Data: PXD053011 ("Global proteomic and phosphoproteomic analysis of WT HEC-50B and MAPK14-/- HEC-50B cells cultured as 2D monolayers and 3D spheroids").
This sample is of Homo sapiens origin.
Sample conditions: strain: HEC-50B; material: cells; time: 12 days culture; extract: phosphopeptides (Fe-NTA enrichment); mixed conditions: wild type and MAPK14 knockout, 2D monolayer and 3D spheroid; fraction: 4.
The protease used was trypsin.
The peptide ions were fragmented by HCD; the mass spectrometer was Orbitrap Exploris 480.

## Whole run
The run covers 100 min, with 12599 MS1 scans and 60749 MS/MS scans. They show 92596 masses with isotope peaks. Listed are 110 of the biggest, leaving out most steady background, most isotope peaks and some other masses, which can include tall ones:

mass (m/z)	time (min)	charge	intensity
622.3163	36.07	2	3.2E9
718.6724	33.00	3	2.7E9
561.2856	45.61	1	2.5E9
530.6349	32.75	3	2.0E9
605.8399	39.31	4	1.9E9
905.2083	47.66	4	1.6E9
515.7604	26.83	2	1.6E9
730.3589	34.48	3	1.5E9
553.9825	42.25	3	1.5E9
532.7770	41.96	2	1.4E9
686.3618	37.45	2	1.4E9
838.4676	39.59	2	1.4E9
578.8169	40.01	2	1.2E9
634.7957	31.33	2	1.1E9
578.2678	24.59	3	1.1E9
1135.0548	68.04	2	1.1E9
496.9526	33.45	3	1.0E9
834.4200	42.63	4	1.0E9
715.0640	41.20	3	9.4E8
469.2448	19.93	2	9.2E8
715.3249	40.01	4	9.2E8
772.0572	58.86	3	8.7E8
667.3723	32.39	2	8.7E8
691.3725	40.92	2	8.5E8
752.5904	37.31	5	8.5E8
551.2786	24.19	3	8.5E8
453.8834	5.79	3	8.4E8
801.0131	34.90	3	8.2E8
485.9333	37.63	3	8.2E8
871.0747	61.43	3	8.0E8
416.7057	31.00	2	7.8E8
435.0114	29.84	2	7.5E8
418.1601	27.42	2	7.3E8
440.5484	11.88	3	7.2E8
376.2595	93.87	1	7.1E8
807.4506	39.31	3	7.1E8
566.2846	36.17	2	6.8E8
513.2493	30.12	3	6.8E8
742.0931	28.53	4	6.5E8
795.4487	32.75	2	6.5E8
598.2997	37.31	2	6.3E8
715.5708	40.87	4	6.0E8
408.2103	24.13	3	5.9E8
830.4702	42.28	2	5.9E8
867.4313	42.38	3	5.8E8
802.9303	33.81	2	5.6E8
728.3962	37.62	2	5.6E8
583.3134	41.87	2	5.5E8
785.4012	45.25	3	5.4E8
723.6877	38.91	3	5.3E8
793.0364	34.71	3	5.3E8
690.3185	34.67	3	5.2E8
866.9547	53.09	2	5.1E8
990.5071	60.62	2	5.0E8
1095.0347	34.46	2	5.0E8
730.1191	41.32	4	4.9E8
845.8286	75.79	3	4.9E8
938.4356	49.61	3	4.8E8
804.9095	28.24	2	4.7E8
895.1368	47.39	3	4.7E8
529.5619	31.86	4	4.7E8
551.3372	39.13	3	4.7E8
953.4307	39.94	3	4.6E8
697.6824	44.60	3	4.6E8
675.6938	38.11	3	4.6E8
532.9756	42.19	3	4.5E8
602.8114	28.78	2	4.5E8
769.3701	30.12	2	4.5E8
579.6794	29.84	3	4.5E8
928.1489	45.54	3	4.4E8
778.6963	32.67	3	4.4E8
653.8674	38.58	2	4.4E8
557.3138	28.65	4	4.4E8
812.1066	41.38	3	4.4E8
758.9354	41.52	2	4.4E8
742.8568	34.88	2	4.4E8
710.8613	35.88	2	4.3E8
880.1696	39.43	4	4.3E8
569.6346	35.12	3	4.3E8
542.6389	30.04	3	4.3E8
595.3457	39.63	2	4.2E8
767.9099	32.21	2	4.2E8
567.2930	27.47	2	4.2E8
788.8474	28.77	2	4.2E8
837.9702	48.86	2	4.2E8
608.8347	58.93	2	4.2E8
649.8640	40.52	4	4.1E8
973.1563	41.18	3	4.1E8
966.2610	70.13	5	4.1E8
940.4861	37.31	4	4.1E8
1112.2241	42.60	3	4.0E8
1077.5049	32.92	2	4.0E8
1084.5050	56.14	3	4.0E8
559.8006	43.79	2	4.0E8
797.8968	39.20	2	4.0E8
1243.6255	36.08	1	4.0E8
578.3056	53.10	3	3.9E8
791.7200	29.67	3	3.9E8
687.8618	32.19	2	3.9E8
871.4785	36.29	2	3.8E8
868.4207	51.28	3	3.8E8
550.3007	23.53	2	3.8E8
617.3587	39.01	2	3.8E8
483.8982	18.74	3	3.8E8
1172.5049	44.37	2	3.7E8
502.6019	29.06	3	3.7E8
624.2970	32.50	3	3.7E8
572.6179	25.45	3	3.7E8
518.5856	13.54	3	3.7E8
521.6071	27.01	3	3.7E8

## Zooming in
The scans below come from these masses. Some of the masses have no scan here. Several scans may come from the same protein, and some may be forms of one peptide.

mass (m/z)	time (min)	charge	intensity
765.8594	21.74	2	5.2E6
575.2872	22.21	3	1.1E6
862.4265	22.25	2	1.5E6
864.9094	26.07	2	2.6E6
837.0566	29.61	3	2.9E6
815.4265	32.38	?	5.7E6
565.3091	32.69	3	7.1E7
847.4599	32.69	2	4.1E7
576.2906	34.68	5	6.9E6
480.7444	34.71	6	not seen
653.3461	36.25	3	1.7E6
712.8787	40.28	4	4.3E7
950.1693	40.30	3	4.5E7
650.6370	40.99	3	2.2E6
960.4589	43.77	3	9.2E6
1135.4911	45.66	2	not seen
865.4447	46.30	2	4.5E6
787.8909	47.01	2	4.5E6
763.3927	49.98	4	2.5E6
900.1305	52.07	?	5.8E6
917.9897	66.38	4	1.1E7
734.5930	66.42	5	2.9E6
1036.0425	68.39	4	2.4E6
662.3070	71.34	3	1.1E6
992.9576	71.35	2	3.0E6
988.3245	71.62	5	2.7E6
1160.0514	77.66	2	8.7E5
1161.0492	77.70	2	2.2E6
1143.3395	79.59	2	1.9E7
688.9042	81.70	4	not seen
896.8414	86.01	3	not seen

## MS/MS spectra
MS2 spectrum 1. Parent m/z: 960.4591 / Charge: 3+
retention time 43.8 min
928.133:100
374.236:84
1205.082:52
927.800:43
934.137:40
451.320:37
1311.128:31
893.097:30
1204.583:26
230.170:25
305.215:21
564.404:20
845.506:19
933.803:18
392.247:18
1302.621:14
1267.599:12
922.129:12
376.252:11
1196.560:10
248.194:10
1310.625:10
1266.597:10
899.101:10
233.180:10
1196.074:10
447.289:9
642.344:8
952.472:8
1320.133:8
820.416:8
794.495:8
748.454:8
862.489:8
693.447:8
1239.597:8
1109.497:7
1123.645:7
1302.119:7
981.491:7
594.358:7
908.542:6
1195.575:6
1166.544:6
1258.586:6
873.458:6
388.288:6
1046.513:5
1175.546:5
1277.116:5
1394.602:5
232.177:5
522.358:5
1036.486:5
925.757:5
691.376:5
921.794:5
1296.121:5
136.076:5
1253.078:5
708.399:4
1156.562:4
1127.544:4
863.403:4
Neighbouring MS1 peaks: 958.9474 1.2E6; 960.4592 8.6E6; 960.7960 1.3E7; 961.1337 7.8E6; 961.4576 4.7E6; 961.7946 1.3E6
Rank 1: (+304.21)-S(+79.97)PGYESESSRYESQNTELK(+304.21)
Assignment confidence: secure
Alternative assignments: none found
Labelled peaks:
  136.08 imm Y
  305.22 cleaved tag
  451.32 y1
  564.40 y2
  691.38 b4-H3PO4
  693.45 y3
  794.50 y4
  820.42 b5-H3PO4
  873.46 y12²⁺
  908.54 y5
  927.80 precursor-H3PO4³⁺
  928.13 precursor-H3PO4³⁺ M+1
  981.49 y14²⁺
  1036.49 b7-H3PO4
  1109.50 b17-H3PO4²⁺
  1127.54 y16²⁺
  1195.58 y18-H2O²⁺
  1196.07 y18-NH3²⁺
  1204.58 y18²⁺
  1205.08 y18²⁺ M+1

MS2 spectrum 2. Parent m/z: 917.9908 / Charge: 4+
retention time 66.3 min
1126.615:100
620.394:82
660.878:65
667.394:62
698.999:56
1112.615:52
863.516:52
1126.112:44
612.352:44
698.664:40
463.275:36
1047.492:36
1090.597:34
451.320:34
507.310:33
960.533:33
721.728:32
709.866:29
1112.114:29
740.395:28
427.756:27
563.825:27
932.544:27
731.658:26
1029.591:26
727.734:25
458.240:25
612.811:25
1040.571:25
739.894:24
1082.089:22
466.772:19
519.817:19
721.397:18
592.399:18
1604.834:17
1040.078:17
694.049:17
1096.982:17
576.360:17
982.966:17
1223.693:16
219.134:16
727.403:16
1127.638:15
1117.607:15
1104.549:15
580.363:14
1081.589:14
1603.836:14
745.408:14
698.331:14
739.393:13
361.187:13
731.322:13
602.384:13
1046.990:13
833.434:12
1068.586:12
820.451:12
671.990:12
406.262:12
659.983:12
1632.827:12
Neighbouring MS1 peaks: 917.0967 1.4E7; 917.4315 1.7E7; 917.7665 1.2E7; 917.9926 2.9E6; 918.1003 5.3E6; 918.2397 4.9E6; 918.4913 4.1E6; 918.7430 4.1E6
Rank 1: (+304.21)-TTIPHALLTWRPNSGETAPPPPS(+79.97)PVSEK(+304.21)
Assignment confidence: secure
Alternative assignments: none found
Labelled peaks:
  406.26 b1
  427.76 b5²⁺
  451.32 y1
  463.28 b6²⁺
  466.77 y6-H3PO4²⁺
  507.31 b2
  519.82 b7²⁺
  563.83 y8-H3PO4²⁺
  576.36 b8²⁺
  580.36 y2
  592.40 a3
  602.38 b3-H2O
  612.35 y9-H3PO4²⁺
  612.81 y8²⁺
  620.39 b3
  660.88 y10-H3PO4²⁺
  667.39 y3
  709.87 y10²⁺
  727.40 b17³⁺
  727.73 b17³⁺ M+1
  863.52 y5
  932.54 y6-H3PO4
  1029.59 y7-H3PO4
  1040.08 b16²⁺
  1040.57 b16²⁺ M+1
  1081.59 b17-H2O²⁺
  1082.09 b17-NH3²⁺
  1090.60 b17²⁺
  1117.61 b18-NH3²⁺
  1126.11 b18²⁺
  1126.62 b18²⁺ M+1
  1223.69 y9-H3PO4

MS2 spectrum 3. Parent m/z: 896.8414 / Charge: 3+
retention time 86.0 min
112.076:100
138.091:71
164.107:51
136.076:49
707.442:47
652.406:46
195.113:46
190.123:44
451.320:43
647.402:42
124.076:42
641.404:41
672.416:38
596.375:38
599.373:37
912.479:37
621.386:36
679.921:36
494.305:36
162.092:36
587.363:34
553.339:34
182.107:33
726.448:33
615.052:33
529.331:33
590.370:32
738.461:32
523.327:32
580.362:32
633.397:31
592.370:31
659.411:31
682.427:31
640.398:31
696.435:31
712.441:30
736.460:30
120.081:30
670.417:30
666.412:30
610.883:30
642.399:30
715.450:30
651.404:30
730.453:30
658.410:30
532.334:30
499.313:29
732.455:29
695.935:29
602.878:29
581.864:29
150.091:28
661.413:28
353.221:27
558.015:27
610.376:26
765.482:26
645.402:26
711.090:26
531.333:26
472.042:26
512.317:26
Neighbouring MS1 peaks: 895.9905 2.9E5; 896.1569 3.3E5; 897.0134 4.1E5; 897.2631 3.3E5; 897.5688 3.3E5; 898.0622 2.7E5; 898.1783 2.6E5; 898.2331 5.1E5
Rank 1: no reliable match

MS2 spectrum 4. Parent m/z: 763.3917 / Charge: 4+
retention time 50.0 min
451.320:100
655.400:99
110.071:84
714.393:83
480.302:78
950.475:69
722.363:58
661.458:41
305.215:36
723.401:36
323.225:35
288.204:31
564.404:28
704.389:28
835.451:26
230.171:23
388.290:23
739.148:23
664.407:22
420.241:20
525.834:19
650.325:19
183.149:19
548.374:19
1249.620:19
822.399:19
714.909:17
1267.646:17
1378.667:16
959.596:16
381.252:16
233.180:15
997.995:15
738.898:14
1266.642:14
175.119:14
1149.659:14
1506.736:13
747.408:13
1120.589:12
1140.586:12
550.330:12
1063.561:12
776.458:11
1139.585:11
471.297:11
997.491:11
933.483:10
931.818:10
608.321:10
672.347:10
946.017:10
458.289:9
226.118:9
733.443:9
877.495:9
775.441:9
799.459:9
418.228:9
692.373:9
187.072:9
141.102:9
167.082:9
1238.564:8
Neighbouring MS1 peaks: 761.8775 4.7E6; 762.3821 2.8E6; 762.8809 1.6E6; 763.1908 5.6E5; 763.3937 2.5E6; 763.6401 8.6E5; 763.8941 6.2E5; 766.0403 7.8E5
Rank 1: (+304.21)-DTSGGIDLGEEQHPLGT(+79.97)PTPGRK(+304.21)
Assignment confidence: secure
Alternative assignments: none found
Labelled peaks:
  110.07 imm H
  187.07 internal GE
  305.22 cleaved tag
  381.25 y4²⁺
  420.24 b1
  451.32 y1
  471.30 y6-H2O²⁺
  480.30 y6²⁺
  550.33 y8-H3PO4²⁺
  608.32 b3
  655.40 y10-H3PO4²⁺
  704.39 y10²⁺
  722.36 b5
  738.90 precursor-H3PO4⁴⁺
  739.15 precursor-H3PO4⁴⁺ M+1
  822.40 b13²⁺
  835.45 b6
  950.48 b7
  959.60 y6
  997.49 b17-H3PO4²⁺
  998.00 b17-H3PO4²⁺ M+1
  1063.56 b8
  1120.59 b9
  1249.62 b10
  1378.67 b11
  1506.74 b12

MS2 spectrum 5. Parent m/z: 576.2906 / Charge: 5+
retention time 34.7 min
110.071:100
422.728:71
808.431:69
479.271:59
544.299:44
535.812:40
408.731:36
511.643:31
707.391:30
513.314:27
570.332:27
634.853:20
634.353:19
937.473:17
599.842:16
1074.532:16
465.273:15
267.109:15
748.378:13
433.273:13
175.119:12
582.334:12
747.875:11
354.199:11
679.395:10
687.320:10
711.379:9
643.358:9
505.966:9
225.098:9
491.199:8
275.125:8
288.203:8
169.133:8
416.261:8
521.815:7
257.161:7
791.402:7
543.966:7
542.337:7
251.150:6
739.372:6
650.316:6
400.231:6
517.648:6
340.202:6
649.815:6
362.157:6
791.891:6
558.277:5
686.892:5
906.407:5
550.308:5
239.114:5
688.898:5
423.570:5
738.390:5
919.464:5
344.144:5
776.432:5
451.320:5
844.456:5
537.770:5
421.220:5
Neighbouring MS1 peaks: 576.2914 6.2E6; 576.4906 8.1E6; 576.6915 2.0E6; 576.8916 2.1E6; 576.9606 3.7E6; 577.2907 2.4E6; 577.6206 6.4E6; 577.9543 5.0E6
Rank 1: (+304.21)-QHHHLLQSPVSHHEPES(+79.97)PQLR
Assignment confidence: secure
Alternative assignments: none found
Labelled peaks:
  110.07 imm H
  175.12 y1
  225.10 internal SH
  239.11 internal HE-CO
  251.15 internal HL
  257.16 y4²⁺
  267.11 internal HE
  275.13 internal HH
  288.20 y2
  344.14 internal SHH-H2O
  354.20 b3²⁺
  362.16 internal SHH
  400.23 b7³⁺
  416.26 y3
  421.22 internal PVSH
  422.73 b4²⁺
  433.27 b1
  479.27 b5²⁺
  491.20 internal SHHE
  513.31 y4
  535.81 b6²⁺
  537.77 y9-H3PO4²⁺
  542.34 a2
  558.28 internal PVSHH
  570.33 b2
  582.33 y5-H3PO4
  599.84 b7²⁺
  634.35 b8-H2O²⁺
  634.85 b8-H2O²⁺ M+1
  643.36 b8²⁺
  649.82 y11-H3PO4²⁺
  650.32 y11-H3PO4²⁺ M+1
  679.40 a3
  687.32 internal PVSHHE
  707.39 b3
  711.38 y6-H3PO4
  747.88 y13-H3PO4²⁺
  748.38 y13-H3PO4²⁺ M+1
  808.43 y7-H3PO4
  844.46 b4
  906.41 y7
  937.47 y8-H3PO4
  1074.53 y9-H3PO4

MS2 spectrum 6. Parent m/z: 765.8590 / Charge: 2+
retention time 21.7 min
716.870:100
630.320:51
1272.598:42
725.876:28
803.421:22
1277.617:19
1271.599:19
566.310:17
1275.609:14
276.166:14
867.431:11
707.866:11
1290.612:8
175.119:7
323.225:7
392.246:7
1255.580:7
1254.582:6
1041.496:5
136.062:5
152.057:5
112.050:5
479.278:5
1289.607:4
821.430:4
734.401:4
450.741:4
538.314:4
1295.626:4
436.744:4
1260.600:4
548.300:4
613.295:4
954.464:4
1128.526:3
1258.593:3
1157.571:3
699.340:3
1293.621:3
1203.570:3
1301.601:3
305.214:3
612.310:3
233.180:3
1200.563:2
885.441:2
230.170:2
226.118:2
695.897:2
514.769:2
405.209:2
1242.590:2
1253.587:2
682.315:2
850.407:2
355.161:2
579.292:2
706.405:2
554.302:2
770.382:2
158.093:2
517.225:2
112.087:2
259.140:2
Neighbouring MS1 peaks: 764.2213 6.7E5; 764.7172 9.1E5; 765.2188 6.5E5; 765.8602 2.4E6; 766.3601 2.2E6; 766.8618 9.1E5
Rank 1: (+304.21)-SSSPAS(+79.97)PQETR
Assignment confidence: secure
Alternative assignments: none found
Labelled peaks:
  112.09 imm R-NH3
  158.09 y1-NH3
  175.12 y1
  226.12 internal PQ
  259.14 y2-NH3
  276.17 y2
  305.21 cleaved tag
  355.16 internal PQE
  392.25 b1
  405.21 y3
  479.28 b2
  538.31 a3
  548.30 b3-H2O
  566.31 b3
  612.31 y5-H2O
  613.30 y5-NH3
  630.32 y5
  699.34 y6-H3PO4
  706.41 a5
  716.87 precursor-H3PO4²⁺
  734.40 b5
  770.38 y7-H3PO4
  803.42 b6-H3PO4
  867.43 y8-H3PO4
  954.46 y9-H3PO4
  1041.50 y10-H3PO4
  1157.57 b9-H3PO4

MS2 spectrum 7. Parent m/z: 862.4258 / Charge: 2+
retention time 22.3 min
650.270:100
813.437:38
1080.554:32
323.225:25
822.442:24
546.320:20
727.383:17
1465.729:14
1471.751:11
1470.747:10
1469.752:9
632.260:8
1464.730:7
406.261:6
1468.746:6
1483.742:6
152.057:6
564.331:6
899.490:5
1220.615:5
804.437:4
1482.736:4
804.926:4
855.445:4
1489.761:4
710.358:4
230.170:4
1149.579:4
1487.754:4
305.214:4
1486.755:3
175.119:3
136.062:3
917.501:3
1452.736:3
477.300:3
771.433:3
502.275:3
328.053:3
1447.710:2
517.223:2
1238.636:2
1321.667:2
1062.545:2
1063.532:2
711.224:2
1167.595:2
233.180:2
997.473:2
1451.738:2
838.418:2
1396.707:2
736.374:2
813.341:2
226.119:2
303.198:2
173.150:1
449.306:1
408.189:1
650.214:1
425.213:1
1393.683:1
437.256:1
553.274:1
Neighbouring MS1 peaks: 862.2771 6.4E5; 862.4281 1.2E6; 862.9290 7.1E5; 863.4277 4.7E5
Rank 1: (+304.21)-TAS(+79.97)PQQPQAQQR
Assignment confidence: secure
Alternative assignments: none found
Labelled peaks:
  175.12 y1
  305.21 cleaved tag
  406.26 b1
  425.21 internal QPQA
  449.31 a2
  477.30 b2
  502.28 y4
  546.32 b3-H3PO4
  553.27 internal PQAQQ
  710.36 y6-NH3
  727.38 y6
  771.43 b5-H3PO4
  813.44 precursor-H3PO4²⁺
  838.42 y7-NH3
  855.45 y7
  899.49 b6-H3PO4
  997.47 b6
  1063.53 y9-NH3
  1080.55 y9
  1149.58 y10-H3PO4
  1220.62 y11-H3PO4

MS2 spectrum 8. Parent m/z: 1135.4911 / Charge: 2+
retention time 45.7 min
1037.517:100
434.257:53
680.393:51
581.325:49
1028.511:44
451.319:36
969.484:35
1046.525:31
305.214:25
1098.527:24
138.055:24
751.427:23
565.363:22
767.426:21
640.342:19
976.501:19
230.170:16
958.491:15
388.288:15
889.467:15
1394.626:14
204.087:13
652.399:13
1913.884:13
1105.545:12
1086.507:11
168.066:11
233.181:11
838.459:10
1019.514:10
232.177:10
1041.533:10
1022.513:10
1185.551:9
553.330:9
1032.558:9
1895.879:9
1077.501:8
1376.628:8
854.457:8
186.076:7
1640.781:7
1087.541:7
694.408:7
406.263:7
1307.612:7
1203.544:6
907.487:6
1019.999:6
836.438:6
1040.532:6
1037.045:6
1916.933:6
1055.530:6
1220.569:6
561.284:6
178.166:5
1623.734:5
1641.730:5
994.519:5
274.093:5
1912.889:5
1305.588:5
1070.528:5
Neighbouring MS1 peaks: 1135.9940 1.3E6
Rank 1: (+304.21)-EFVSSDES(+79.97)S(+79.97)SGENK(+304.21)
Assignment confidence: probable
Alternative assignments: none found
Labelled peaks:
  305.21 cleaved tag
  406.26 a1
  434.26 b1
  451.32 y1
  553.33 a2
  565.36 y2
  581.33 b2
  652.40 a3
  680.39 b3
  694.41 y3
  751.43 y4
  767.43 b4
  838.46 y5
  854.46 b5
  907.49 y6-H3PO4
  969.48 b6
  1070.53 a7
  1086.51 precursor-H3PO4²⁺
  1098.53 b7

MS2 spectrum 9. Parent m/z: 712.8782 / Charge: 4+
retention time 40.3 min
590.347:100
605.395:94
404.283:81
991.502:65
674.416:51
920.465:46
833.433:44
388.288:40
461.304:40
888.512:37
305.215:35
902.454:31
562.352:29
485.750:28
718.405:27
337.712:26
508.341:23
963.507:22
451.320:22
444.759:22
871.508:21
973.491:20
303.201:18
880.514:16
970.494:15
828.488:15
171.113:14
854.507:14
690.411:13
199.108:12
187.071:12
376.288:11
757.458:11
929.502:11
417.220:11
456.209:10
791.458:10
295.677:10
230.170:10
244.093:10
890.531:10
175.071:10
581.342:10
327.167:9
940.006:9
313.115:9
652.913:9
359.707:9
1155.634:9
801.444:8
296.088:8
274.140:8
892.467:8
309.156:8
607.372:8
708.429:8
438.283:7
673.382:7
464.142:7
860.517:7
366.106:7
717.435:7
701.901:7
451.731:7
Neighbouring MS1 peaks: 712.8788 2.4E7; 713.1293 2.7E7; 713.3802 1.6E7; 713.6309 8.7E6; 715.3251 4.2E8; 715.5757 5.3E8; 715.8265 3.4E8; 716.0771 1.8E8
Rank 1: (+304.21)-VGEQDSAPTQEK(+304.21)PTS(+79.97)PGK(+304.21)
Assignment confidence: secure
Alternative assignments: none found
Labelled peaks:
  171.11 internal PT-CO
  187.07 internal GE
  199.11 internal PT
  244.09 internal QD
  303.20 y3²⁺
  305.22 cleaved tag
  309.16 internal PTQ-H2O
  327.17 internal PTQ
  337.71 y4-H3PO4²⁺
  366.11 internal PTS(+79.97)
  376.29 a1
  404.28 b1
  451.32 y1
  456.21 internal PTQE
  461.30 b2
  485.75 y6²⁺
  508.34 y2
  562.35 a3
  590.35 b3
  605.40 y3
  652.91 y7-H3PO4²⁺
  674.42 y4-H3PO4
  690.41 a4
  701.90 y7²⁺
  717.44 y8-H3PO4²⁺
  718.41 b4
  791.46 internal TQEK(+304.21)
  833.43 b5
  880.51 y11-H3PO4²⁺
  888.51 internal PTQEK(+304.21)
  892.47 a6
  902.45 b6-H2O
  920.47 b6
  929.50 y11²⁺
  940.01 b12²⁺
  963.51 a7
  970.49 y6
  973.49 b7-H2O
  991.50 b7

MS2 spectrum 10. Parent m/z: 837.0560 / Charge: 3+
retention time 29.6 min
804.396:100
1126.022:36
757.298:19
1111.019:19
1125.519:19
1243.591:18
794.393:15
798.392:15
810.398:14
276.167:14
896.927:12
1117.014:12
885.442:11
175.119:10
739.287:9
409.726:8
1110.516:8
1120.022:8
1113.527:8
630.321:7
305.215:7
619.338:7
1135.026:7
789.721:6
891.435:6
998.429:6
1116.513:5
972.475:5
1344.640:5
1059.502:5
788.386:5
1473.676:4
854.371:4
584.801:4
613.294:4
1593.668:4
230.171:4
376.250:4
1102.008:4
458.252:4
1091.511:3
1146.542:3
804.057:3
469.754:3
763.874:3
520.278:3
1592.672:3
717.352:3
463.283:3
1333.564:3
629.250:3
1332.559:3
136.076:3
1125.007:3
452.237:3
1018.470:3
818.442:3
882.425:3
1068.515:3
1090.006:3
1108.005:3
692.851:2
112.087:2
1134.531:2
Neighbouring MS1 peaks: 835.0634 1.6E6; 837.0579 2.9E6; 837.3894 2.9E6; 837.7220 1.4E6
Against scan 6, the neutral mass is about 978.44 Da heavier. The peaks in common include that scan's y1, y2 and y5.
Rank 1: (+304.21)-ASSS(+79.97)YRETPSSSPASPQETR
Assignment confidence: uncertain
Alternative assignments: (+304.21)-ASS(+79.97)SYRETPSSSPASPQETR - outside chance
Labelled peaks (best match):
  112.09 imm R-NH3
  136.08 imm Y
  175.12 y1
  276.17 y2
  305.22 cleaved tag
  376.25 b1
  463.28 b2
  469.75 b6-H3PO4²⁺
  584.80 b8-H3PO4²⁺
  613.29 y5-NH3
  619.34 b4-H3PO4
  630.32 y5
  717.35 y6
  763.87 b12-H3PO4²⁺
  788.39 y7
  804.40 precursor-H3PO4³⁺
  885.44 y8
  891.44 b15-H3PO4²⁺
  896.93 y16²⁺
  972.48 y9
  1018.47 b6-H2O
  1059.50 y10
  1068.52 b18-H3PO4²⁺
  1146.54 y11
  1243.59 y12
  1344.64 y13
  1473.68 y14

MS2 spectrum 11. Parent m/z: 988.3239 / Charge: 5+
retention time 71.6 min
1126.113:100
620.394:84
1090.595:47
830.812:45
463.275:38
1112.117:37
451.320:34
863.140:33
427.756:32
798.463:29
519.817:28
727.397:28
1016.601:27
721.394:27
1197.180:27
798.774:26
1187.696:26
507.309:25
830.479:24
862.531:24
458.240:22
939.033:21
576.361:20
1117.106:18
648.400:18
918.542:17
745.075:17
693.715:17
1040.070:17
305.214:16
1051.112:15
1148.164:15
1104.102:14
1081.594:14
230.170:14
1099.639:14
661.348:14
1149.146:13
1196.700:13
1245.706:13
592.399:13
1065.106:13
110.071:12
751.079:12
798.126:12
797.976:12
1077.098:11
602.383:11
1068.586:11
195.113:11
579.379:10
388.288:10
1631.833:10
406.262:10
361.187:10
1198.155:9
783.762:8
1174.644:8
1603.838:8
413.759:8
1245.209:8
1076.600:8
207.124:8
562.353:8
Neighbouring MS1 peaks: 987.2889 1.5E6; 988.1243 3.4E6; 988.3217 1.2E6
Rank 1: (+304.21)-TTIPHALLTWRPNSGETAPPPPS(+79.97)PVSEK(+304.21)PLDTIS(+79.97)QK(+304.21) as its M+2 isotope
Assignment confidence: probable
Alternative assignments: none found
Labelled peaks:
  110.07 imm H
  195.11 internal PP
  305.21 cleaved tag
  406.26 b1
  427.76 b5²⁺
  451.32 y1
  463.28 b6²⁺
  507.31 b2
  519.82 b7²⁺
  562.35 y2-NH3
  576.36 b8²⁺
  579.38 y2
  592.40 a3
  602.38 b3-H2O
  620.39 b3
  648.40 y3-H3PO4
  693.72 b16³⁺
  727.40 b17³⁺
  751.08 b18³⁺
  797.98 b11²⁺
  862.53 y5-H3PO4
  918.54 y11-H3PO4²⁺
  1016.60 y13-H3PO4²⁺
  1040.07 b16²⁺
  1081.59 b17-H2O²⁺
  1090.60 b17²⁺
  1117.11 b18-H2O²⁺
  1126.11 b18²⁺
  1174.64 b19²⁺
  1187.70 y8-H3PO4

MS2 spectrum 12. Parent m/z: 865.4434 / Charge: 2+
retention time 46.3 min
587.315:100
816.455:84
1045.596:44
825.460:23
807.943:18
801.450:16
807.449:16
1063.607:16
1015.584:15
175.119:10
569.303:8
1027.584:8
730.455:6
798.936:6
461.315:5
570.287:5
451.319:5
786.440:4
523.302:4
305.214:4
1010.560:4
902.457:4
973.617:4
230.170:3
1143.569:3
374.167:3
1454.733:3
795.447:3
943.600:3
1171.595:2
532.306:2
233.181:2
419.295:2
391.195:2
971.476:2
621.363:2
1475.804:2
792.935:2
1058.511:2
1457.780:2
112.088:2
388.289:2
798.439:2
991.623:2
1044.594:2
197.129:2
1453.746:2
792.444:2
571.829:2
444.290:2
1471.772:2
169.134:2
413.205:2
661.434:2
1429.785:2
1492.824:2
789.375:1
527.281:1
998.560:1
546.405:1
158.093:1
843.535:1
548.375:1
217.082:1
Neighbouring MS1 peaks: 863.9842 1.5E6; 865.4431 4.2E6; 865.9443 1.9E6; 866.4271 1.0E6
Rank 1: (+304.21)-RLSS(+79.97)LSDPVSER
Assignment confidence: secure
Alternative assignments: none found
Labelled peaks:
  112.09 imm R-NH3
  158.09 y1-NH3
  169.13 internal PV-CO
  175.12 y1
  197.13 internal PV
  217.08 internal SE
  305.21 cleaved tag
  374.17 y3-NH3
  391.20 y3
  413.21 internal LSDP
  461.32 b1
  523.30 b7-H3PO4²⁺
  546.41 a2
  569.30 y5-H2O
  570.29 y5-NH3
  571.83 b8-H3PO4²⁺
  587.32 y5
  621.36 b9-H3PO4²⁺
  661.43 b3
  730.46 b4-H3PO4
  789.38 y7
  816.46 precursor-H3PO4²⁺
  843.54 b5-H3PO4
  902.46 y8
  971.48 y9-H3PO4
  1045.60 b7-H3PO4
  1058.51 y10-H3PO4
  1143.57 b7
  1171.60 y11-H3PO4
  1457.78 b11-H3PO4

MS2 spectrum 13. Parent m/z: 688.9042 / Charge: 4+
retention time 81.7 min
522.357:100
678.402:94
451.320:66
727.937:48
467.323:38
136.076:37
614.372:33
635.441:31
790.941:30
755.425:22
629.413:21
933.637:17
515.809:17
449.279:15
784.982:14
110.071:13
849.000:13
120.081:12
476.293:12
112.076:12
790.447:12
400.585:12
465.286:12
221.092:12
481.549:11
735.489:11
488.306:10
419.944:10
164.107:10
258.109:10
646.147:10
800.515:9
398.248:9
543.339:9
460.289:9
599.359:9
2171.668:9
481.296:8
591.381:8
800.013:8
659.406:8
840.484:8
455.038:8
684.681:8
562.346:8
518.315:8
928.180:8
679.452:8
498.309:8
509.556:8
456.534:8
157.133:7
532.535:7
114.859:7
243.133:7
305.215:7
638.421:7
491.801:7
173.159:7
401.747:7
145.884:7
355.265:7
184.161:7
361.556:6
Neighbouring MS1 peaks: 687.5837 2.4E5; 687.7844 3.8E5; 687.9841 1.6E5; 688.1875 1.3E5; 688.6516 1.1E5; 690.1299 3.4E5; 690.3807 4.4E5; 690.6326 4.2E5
Rank 1: (+304.21)-K(+304.21)LT(+79.97)PVQVLEYGEAIAK(+304.21) as its M+1 isotope
Assignment confidence: secure
Alternative assignments: none found
Labelled peaks:
  136.08 imm Y
  221.09 internal YG
  243.13 internal LE
  258.11 internal GEA
  305.22 cleaved tag
  451.32 y1
  467.32 b3-H3PO4²⁺
  522.36 y2
  614.37 b5²⁺
  629.41 b6-H3PO4²⁺
  635.44 y3
  678.40 b6²⁺
  727.94 b7²⁺
  735.49 b8-H3PO4²⁺
  800.01 b9-H3PO4²⁺
  800.52 b9-H3PO4²⁺ M+1
  840.48 b9-NH3²⁺
  849.00 b9²⁺
  933.64 b3-H3PO4

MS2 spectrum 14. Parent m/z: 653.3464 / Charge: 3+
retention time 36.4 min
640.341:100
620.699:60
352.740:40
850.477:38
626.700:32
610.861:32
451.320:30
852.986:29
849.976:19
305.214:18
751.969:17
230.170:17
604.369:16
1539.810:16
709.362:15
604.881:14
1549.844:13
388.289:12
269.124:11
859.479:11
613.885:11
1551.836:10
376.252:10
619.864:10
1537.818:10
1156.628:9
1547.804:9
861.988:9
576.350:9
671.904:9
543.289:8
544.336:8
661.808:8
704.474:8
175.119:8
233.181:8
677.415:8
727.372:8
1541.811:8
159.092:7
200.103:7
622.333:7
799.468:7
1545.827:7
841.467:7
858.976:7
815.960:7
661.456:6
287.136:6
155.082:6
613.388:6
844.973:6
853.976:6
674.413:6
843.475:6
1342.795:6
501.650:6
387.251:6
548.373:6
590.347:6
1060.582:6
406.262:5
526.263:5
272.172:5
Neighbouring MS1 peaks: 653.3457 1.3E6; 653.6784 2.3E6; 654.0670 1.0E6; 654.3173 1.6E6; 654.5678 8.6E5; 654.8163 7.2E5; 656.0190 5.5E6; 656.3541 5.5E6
Rank 1: (+304.21)-ALDK(+304.21)DS(+79.97)PPPSSR
Assignment confidence: secure
Alternative assignments: none found
Labelled peaks:
  175.12 y1
  305.21 cleaved tag
  376.25 b1
  526.26 y5-NH3
  543.29 y5
  576.35 b5²⁺
  604.37 b3
  610.86 b6-H3PO4²⁺
  622.33 y6-H2O
  640.34 y6
  709.36 y7-H3PO4
  843.48 b11-H3PO4²⁺

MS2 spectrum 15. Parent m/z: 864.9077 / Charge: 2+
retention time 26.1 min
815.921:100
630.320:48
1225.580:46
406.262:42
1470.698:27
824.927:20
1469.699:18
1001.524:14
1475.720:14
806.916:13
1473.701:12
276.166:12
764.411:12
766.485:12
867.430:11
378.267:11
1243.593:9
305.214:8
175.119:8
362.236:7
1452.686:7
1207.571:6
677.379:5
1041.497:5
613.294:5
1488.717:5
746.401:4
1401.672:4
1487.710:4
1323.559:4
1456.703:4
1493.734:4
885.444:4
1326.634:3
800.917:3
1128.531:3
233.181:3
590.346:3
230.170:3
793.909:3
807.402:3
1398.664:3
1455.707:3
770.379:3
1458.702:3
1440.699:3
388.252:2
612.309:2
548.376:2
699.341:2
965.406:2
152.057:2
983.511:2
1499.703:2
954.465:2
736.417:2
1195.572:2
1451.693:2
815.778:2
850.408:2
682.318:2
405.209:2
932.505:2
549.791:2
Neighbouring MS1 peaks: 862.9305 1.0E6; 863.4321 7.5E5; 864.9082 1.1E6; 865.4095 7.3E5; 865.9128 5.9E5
Relative to scan 6, the neutral mass is about 198.10 Da heavier. Shared peaks include scan 6's y1, y2, y3 and y5. Shifted by that mass: that scan's b1 to 590.35 (b3 here), b2 to 677.38 (b4 here), b3 to 764.41 (b5 here), b5 to 932.51 (b7 here).
Rank 1: (+304.21)-TPSSSPAS(+79.97)PQETR
Assignment confidence: secure
Alternative assignments: none found
Labelled peaks:
  175.12 y1
  276.17 y2
  305.21 cleaved tag
  378.27 a1
  405.21 y3
  406.26 b1
  590.35 b3
  612.31 y5-H2O
  613.29 y5-NH3
  630.32 y5
  677.38 b4
  699.34 y6-H3PO4
  736.42 a5
  746.40 b5-H2O
  764.41 b5
  770.38 y7-H3PO4
  815.92 precursor-H3PO4²⁺
  867.43 y8-H3PO4
  932.51 b7
  954.47 y9-H3PO4
  965.41 y8
  1001.52 b8-H3PO4
  1041.50 y10-H3PO4
  1128.53 y11-H3PO4
  1225.58 y12-H3PO4
  1323.56 y12

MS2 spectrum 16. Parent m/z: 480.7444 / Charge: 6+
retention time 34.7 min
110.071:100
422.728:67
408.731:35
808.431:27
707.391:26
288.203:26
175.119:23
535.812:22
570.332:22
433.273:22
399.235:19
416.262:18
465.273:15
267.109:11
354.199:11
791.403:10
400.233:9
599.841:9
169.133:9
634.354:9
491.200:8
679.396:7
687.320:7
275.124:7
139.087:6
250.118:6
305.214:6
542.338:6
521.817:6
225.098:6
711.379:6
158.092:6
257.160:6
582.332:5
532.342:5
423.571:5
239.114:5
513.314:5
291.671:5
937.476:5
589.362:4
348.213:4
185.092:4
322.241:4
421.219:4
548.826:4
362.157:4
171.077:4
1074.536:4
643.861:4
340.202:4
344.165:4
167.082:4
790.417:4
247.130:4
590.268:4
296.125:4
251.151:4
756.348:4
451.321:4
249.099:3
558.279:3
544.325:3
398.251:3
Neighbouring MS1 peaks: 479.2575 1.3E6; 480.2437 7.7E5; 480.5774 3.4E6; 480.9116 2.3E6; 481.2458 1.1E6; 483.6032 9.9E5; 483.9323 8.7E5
Rank 1: (+304.21)-QHHHLLQSPVSHHEPES(+79.97)PQLR as its M+2 isotope
Assignment confidence: secure
Alternative assignments: none found
Labelled peaks:
  110.07 imm H
  158.09 y1-NH3
  167.08 internal SP-H2O
  175.12 y1
  185.09 internal SP
  225.10 internal SH
  239.11 internal HE-CO
  247.13 internal HH-CO
  249.10 internal HE-H2O
  251.15 internal HL
  257.16 y4²⁺
  267.11 internal HE
  275.12 internal HH
  288.20 y2
  291.67 y5-H3PO4²⁺
  305.21 cleaved tag
  354.20 b3²⁺
  362.16 internal SHH
  398.25 y3-H2O
  399.24 y3-NH3
  400.23 b7³⁺
  416.26 y3
  421.22 internal PVSH
  422.73 b4²⁺
  433.27 b1
  491.20 internal SHHE
  513.31 y4
  535.81 b6²⁺
  542.34 a2
  558.28 internal PVSHH
  570.33 b2
  582.33 y5-H3PO4
  599.84 b7²⁺
  634.35 b8-H2O²⁺
  679.40 a3
  687.32 internal PVSHHE
  707.39 b3
  711.38 y6-H3PO4
  808.43 y7-H3PO4
  937.48 y8-H3PO4
  1074.54 y9-H3PO4

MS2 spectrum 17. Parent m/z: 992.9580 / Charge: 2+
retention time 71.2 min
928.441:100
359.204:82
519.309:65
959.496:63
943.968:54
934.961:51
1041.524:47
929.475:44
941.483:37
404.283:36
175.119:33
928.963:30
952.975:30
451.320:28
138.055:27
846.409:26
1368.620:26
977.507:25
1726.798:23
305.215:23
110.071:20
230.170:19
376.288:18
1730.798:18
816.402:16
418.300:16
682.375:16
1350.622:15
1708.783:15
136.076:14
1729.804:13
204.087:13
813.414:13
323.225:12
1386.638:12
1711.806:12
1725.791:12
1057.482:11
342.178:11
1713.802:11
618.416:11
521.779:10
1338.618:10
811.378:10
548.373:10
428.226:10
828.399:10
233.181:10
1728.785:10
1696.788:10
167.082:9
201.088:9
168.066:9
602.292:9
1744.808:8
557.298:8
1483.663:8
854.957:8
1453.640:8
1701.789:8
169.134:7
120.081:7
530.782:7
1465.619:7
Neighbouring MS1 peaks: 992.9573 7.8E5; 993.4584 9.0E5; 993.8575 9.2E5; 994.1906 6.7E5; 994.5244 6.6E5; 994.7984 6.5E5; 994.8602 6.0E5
Rank 1: (+304.21)-VDYMDLPFSSS(+79.97)PSR
Assignment confidence: probable
Alternative assignments: none found
Labelled peaks:
  120.08 imm F
  136.08 imm Y
  175.12 y1
  305.22 cleaved tag
  342.18 y3-NH3
  359.20 y3
  376.29 a1
  404.28 b1
  428.23 y4-H3PO4
  519.31 b2
  602.29 y6-H3PO4
  682.38 b3
  813.41 b4
  846.41 y8-H3PO4
  928.44 b5
  943.97 precursor-H3PO4²⁺
  959.50 y9-H3PO4
  1041.52 b6
  1368.62 y12-H3PO4
  1483.66 y13-H3PO4

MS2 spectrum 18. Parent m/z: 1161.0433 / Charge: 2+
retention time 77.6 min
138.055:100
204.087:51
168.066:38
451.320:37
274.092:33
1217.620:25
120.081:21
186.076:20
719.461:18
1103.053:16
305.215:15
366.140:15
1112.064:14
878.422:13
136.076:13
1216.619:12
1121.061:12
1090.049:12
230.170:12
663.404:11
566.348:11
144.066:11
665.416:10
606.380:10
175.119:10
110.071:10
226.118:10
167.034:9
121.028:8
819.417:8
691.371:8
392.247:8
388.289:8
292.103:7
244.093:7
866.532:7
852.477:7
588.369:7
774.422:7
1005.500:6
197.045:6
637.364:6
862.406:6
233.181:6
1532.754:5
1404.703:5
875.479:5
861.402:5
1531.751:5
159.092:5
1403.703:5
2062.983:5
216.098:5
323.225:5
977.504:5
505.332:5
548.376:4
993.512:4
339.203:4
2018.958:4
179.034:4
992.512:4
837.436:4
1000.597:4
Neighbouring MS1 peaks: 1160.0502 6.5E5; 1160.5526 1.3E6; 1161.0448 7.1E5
Rank 1: (+304.21)-ST(+79.97)SEGAWPQ(+0.98)LPSGLSMMR as its M+1 isotope
Assignment confidence: outside chance
Alternative assignments: (+304.21)-STS(+79.97)EGAWPQLPSGLSMMR as its M+2 isotope - outside chance; (+304.21)-ST(+79.97)SEGAWPQLPSGLSMMR as its M+2 isotope - outside chance
Labelled peaks (best match):
  159.09 imm W
  175.12 y1
  305.22 cleaved tag
  392.25 b1
  691.37 b4-H3PO4
  819.42 b6-H3PO4
  861.40 y8-NH3
  862.41 y8-NH3 M+1
  878.42 y8
  1005.50 b7-H3PO4
  1217.62 y11
  1403.70 y12
  1404.70 y12 M+1
  1531.75 y14
  1532.75 y14 M+1

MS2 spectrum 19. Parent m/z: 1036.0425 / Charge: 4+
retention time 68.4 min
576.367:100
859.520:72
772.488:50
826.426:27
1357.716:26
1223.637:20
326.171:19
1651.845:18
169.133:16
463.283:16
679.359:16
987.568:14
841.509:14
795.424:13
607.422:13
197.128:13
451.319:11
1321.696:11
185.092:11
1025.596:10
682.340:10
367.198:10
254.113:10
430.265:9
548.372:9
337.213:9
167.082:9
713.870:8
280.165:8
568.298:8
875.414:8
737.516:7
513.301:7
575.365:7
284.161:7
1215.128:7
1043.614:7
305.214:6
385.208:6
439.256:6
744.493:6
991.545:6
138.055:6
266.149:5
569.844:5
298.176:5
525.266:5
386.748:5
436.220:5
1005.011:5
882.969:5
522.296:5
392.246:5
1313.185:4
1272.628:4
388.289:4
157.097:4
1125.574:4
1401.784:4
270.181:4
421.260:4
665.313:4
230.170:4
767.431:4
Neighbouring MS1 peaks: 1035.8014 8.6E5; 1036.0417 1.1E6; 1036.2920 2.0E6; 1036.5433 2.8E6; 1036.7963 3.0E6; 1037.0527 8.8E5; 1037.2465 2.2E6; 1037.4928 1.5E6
Rank 1: (+304.21)-SALPVSPSISSAPVPVEIENLPQS(+79.97)PGTDHQDRK(+304.21)
Assignment confidence: uncertain
Alternative assignments: (+304.21)-SALPVSPSISSAPVPVEIENLPQS(+79.97)PGTDQHDRK(+304.21) - outside chance
Labelled peaks (best match):
  157.10 internal SP-CO
  167.08 internal SP-H2O
  169.13 internal PV-CO
  185.09 internal SP
  197.13 internal PV
  266.15 internal PVS-H2O
  280.17 internal PSI-H2O
  284.16 internal PVS
  298.18 internal PSI
  305.21 cleaved tag
  326.17 internal PVE
  385.21 internal SPSI
  392.25 b1
  439.26 internal PVEI
  451.32 y1
  463.28 b2
  522.30 internal PVPVE
  548.37 a3
  568.30 internal PVEIE
  576.37 b3
  607.42 y2
  679.36 y9²⁺
  682.34 internal PVEIEN
  713.87 y10-H3PO4²⁺
  744.49 a5
  772.49 b5
  826.43 y12-H3PO4²⁺
  841.51 b6-H2O
  859.52 b6
  875.41 y12²⁺
  882.97 y13-H3PO4²⁺
  987.57 y5
  1025.60 b8-H2O
  1043.61 b8
  1125.57 y17-H3PO4²⁺
  1223.64 y19-H3PO4²⁺
  1272.63 y19²⁺
  1321.70 y21-H3PO4²⁺
  1357.72 y9
  1401.78 b12
  1651.85 y12-H3PO4

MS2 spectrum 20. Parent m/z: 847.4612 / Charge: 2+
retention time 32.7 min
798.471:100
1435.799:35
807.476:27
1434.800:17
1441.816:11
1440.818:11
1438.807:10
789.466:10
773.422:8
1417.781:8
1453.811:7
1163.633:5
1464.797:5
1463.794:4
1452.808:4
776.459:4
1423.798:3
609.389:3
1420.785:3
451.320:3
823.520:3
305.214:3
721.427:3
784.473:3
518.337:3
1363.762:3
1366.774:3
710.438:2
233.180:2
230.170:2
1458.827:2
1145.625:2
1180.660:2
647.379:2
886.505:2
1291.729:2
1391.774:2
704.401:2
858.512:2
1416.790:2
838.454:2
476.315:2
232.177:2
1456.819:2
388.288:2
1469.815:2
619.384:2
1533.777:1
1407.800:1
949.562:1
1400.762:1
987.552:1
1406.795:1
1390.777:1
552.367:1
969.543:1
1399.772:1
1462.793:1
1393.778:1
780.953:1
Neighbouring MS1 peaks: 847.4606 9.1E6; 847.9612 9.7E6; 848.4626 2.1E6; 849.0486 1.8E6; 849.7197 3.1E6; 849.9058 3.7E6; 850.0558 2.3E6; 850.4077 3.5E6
Rank 1: (+304.21)-GREGS(+79.97)LTGTK(+304.21)
Assignment confidence: secure
Alternative assignments: none found
Labelled peaks:
  305.21 cleaved tag
  451.32 y1
  518.34 b2
  552.37 y2
  609.39 y3
  619.38 a3
  647.38 b3
  704.40 b4
  710.44 y4
  773.42 b5-H3PO4
  798.47 precursor-H3PO4²⁺
  823.52 y5
  838.45 precursor-H2O²⁺
  886.51 b6-H3PO4
  949.56 y7-H3PO4
  987.55 b7-H3PO4
  1145.63 b9-H3PO4

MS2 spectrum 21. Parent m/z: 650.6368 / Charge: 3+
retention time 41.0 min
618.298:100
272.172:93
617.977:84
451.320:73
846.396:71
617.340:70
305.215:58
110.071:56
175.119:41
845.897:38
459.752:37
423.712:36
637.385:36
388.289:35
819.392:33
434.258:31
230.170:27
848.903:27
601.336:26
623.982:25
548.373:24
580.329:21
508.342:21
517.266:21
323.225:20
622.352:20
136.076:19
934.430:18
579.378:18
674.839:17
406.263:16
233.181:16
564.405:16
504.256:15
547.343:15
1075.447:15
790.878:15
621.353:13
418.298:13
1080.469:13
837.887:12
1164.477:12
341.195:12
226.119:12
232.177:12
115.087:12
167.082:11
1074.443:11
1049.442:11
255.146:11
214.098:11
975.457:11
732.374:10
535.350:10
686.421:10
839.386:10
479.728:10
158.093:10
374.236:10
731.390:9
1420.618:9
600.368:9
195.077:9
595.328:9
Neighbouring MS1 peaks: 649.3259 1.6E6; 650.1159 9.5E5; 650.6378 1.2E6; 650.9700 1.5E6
Rank 1: (+304.21)-LNRDDDSDLYS(+79.97)PR
Assignment confidence: secure
Alternative assignments: none found
Labelled peaks:
  136.08 imm Y
  158.09 y1-NH3
  175.12 y1
  255.15 y2-NH3
  272.17 y2
  305.22 cleaved tag
  341.20 y3-H3PO4
  418.30 b1
  459.75 b5²⁺
  504.26 y4-H3PO4
  517.27 b6²⁺
  617.34 y5-H3PO4
  617.98 precursor-H3PO4³⁺
  618.30 b8²⁺
  674.84 b9²⁺
  732.37 y6-H3PO4
  790.88 b11-H3PO4²⁺
  934.43 y8-H3PO4
  975.46 precursor²⁺
  1164.48 y10-H3PO4

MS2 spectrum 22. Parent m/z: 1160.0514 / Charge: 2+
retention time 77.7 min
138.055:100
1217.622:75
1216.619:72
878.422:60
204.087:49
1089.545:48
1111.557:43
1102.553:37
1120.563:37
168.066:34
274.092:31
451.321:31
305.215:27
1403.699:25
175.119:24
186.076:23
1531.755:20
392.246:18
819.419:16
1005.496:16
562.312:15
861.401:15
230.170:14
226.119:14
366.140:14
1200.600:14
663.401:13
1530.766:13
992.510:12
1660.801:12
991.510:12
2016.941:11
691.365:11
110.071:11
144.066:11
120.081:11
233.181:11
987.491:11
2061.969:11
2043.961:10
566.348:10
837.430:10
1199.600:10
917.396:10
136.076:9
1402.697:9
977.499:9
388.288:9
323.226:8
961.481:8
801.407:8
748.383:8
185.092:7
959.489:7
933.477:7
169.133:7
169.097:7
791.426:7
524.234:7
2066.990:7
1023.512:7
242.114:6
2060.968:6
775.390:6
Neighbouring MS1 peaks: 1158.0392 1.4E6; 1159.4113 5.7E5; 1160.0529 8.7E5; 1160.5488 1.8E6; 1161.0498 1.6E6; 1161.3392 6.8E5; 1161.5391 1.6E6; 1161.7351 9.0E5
Rank 1: (+304.21)-STS(+79.97)EGAWPQLPSGLSMMR
Assignment confidence: favoured
Alternative assignments: (+304.21)-ST(+79.97)SEGAWPQLPSGLSMMR - outside chance
Labelled peaks (best match):
  175.12 y1
  242.11 internal PSG
  305.22 cleaved tag
  392.25 b1
  524.23 y4
  562.31 b3-H3PO4
  691.37 b4-H3PO4
  748.38 b5-H3PO4
  819.42 b6-H3PO4
  861.40 y8-NH3
  878.42 y8
  917.40 b6
  991.51 y9
  992.51 y9 M+1
  1005.50 b7-H3PO4
  1102.55 b8-H3PO4
  1199.60 y11-NH3
  1200.60 y11-NH3 M+1
  1216.62 y11
  1217.62 y11 M+1
  1402.70 y12
  1530.77 y14

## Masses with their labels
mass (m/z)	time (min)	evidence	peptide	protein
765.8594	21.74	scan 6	(+304.21)-SSSPAS(+79.97)PQETR	SORBS1
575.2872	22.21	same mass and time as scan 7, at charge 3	(+304.21)-TAS(+79.97)PQQPQAQQR	a variant or close relative of SORBS1
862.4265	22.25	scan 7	(+304.21)-TAS(+79.97)PQQPQAQQR	a variant or close relative of SORBS1
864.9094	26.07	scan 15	(+304.21)-TPSSSPAS(+79.97)PQETR	SORBS1
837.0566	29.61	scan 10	(+304.21)-ASSS(+79.97)YRETPSSSPASPQETR (site uncertain)	SORBS1
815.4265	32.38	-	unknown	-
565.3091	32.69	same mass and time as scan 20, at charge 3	(+304.21)-GREGS(+79.97)LTGTK(+304.21)	ARFGEF1
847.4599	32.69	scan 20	(+304.21)-GREGS(+79.97)LTGTK(+304.21)	ARFGEF1
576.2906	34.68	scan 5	(+304.21)-QHHHLLQSPVSHHEPES(+79.97)PQLR	ARFGEF1
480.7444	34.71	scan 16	(+304.21)-QHHHLLQSPVSHHEPES(+79.97)PQLR as its M+2 isotope	ARFGEF1
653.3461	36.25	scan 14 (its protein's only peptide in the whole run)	(+304.21)-ALDK(+304.21)DS(+79.97)PPPSSR	BCL11B (rests on one peptide)
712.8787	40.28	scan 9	(+304.21)-VGEQDSAPTQEK(+304.21)PTS(+79.97)PGK(+304.21)	SORBS1
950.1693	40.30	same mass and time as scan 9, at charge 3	(+304.21)-VGEQDSAPTQEK(+304.21)PTS(+79.97)PGK(+304.21)	SORBS1
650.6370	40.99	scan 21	(+304.21)-LNRDDDSDLYS(+79.97)PR	a variant or close relative of SORBS1
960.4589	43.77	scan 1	(+304.21)-S(+79.97)PGYESESSRYESQNTELK(+304.21)	ZNF768
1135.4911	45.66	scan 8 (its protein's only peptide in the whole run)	(+304.21)-EFVSSDES(+79.97)S(+79.97)SGENK(+304.21)	SSRP1 (rests on one peptide)
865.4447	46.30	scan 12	(+304.21)-RLSS(+79.97)LSDPVSER	SORBS1
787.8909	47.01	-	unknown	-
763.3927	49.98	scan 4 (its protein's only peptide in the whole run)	(+304.21)-DTSGGIDLGEEQHPLGT(+79.97)PTPGRK(+304.21)	BAZ2B (rests on one peptide)
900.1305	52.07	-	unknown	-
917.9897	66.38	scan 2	(+304.21)-TTIPHALLTWRPNSGETAPPPPS(+79.97)PVSEK(+304.21)	ARFGEF1
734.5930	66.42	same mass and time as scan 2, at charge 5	(+304.21)-TTIPHALLTWRPNSGETAPPPPS(+79.97)PVSEK(+304.21)	ARFGEF1
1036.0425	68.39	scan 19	(+304.21)-SALPVSPSISSAPVPVEIENLPQS(+79.97)PGTDHQDRK(+304.21) (only a guess)	-
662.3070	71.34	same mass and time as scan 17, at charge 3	(+304.21)-VDYMDLPFSSS(+79.97)PSR	SORBS1
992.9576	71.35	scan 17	(+304.21)-VDYMDLPFSSS(+79.97)PSR	SORBS1
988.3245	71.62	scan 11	(+304.21)-TTIPHALLTWRPNSGETAPPPPS(+79.97)PVSEK(+304.21)PLDTIS(+79.97)QK(+304.21) as its M+2 isotope	ARFGEF1
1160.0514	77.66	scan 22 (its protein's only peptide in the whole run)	(+304.21)-STS(+79.97)EGAWPQLPSGLSMMR (site uncertain)	GSDMD (rests on one peptide)
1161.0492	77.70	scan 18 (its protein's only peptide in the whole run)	(+304.21)-ST(+79.97)SEGAWPQ(+0.98)LPSGLSMMR as its M+1 isotope (modification uncertain)	GSDMD (rests on one peptide)
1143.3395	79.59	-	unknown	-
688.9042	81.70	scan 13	(+304.21)-K(+304.21)LT(+79.97)PVQVLEYGEAIAK(+304.21) as its M+1 isotope	SORBS1
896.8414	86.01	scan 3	unknown	-

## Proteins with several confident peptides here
- Scans 2, 5, 11, 16 and 20: 4 peptides of Brefeldin A-inhibited guanine nucleotide-exchange protein 1 (ARFGEF1, Q9Y6D6). These scans cover residues 227-247, 1075-1084 and 1533-1568 of its 1849 residues.
- Scans 6, 7, 9, 10, 12, 13, 15, 17 and 21: 9 peptides of Sorbin and SH3 domain-containing protein 1 (SORBS1, Q9BX66) or of its close relatives.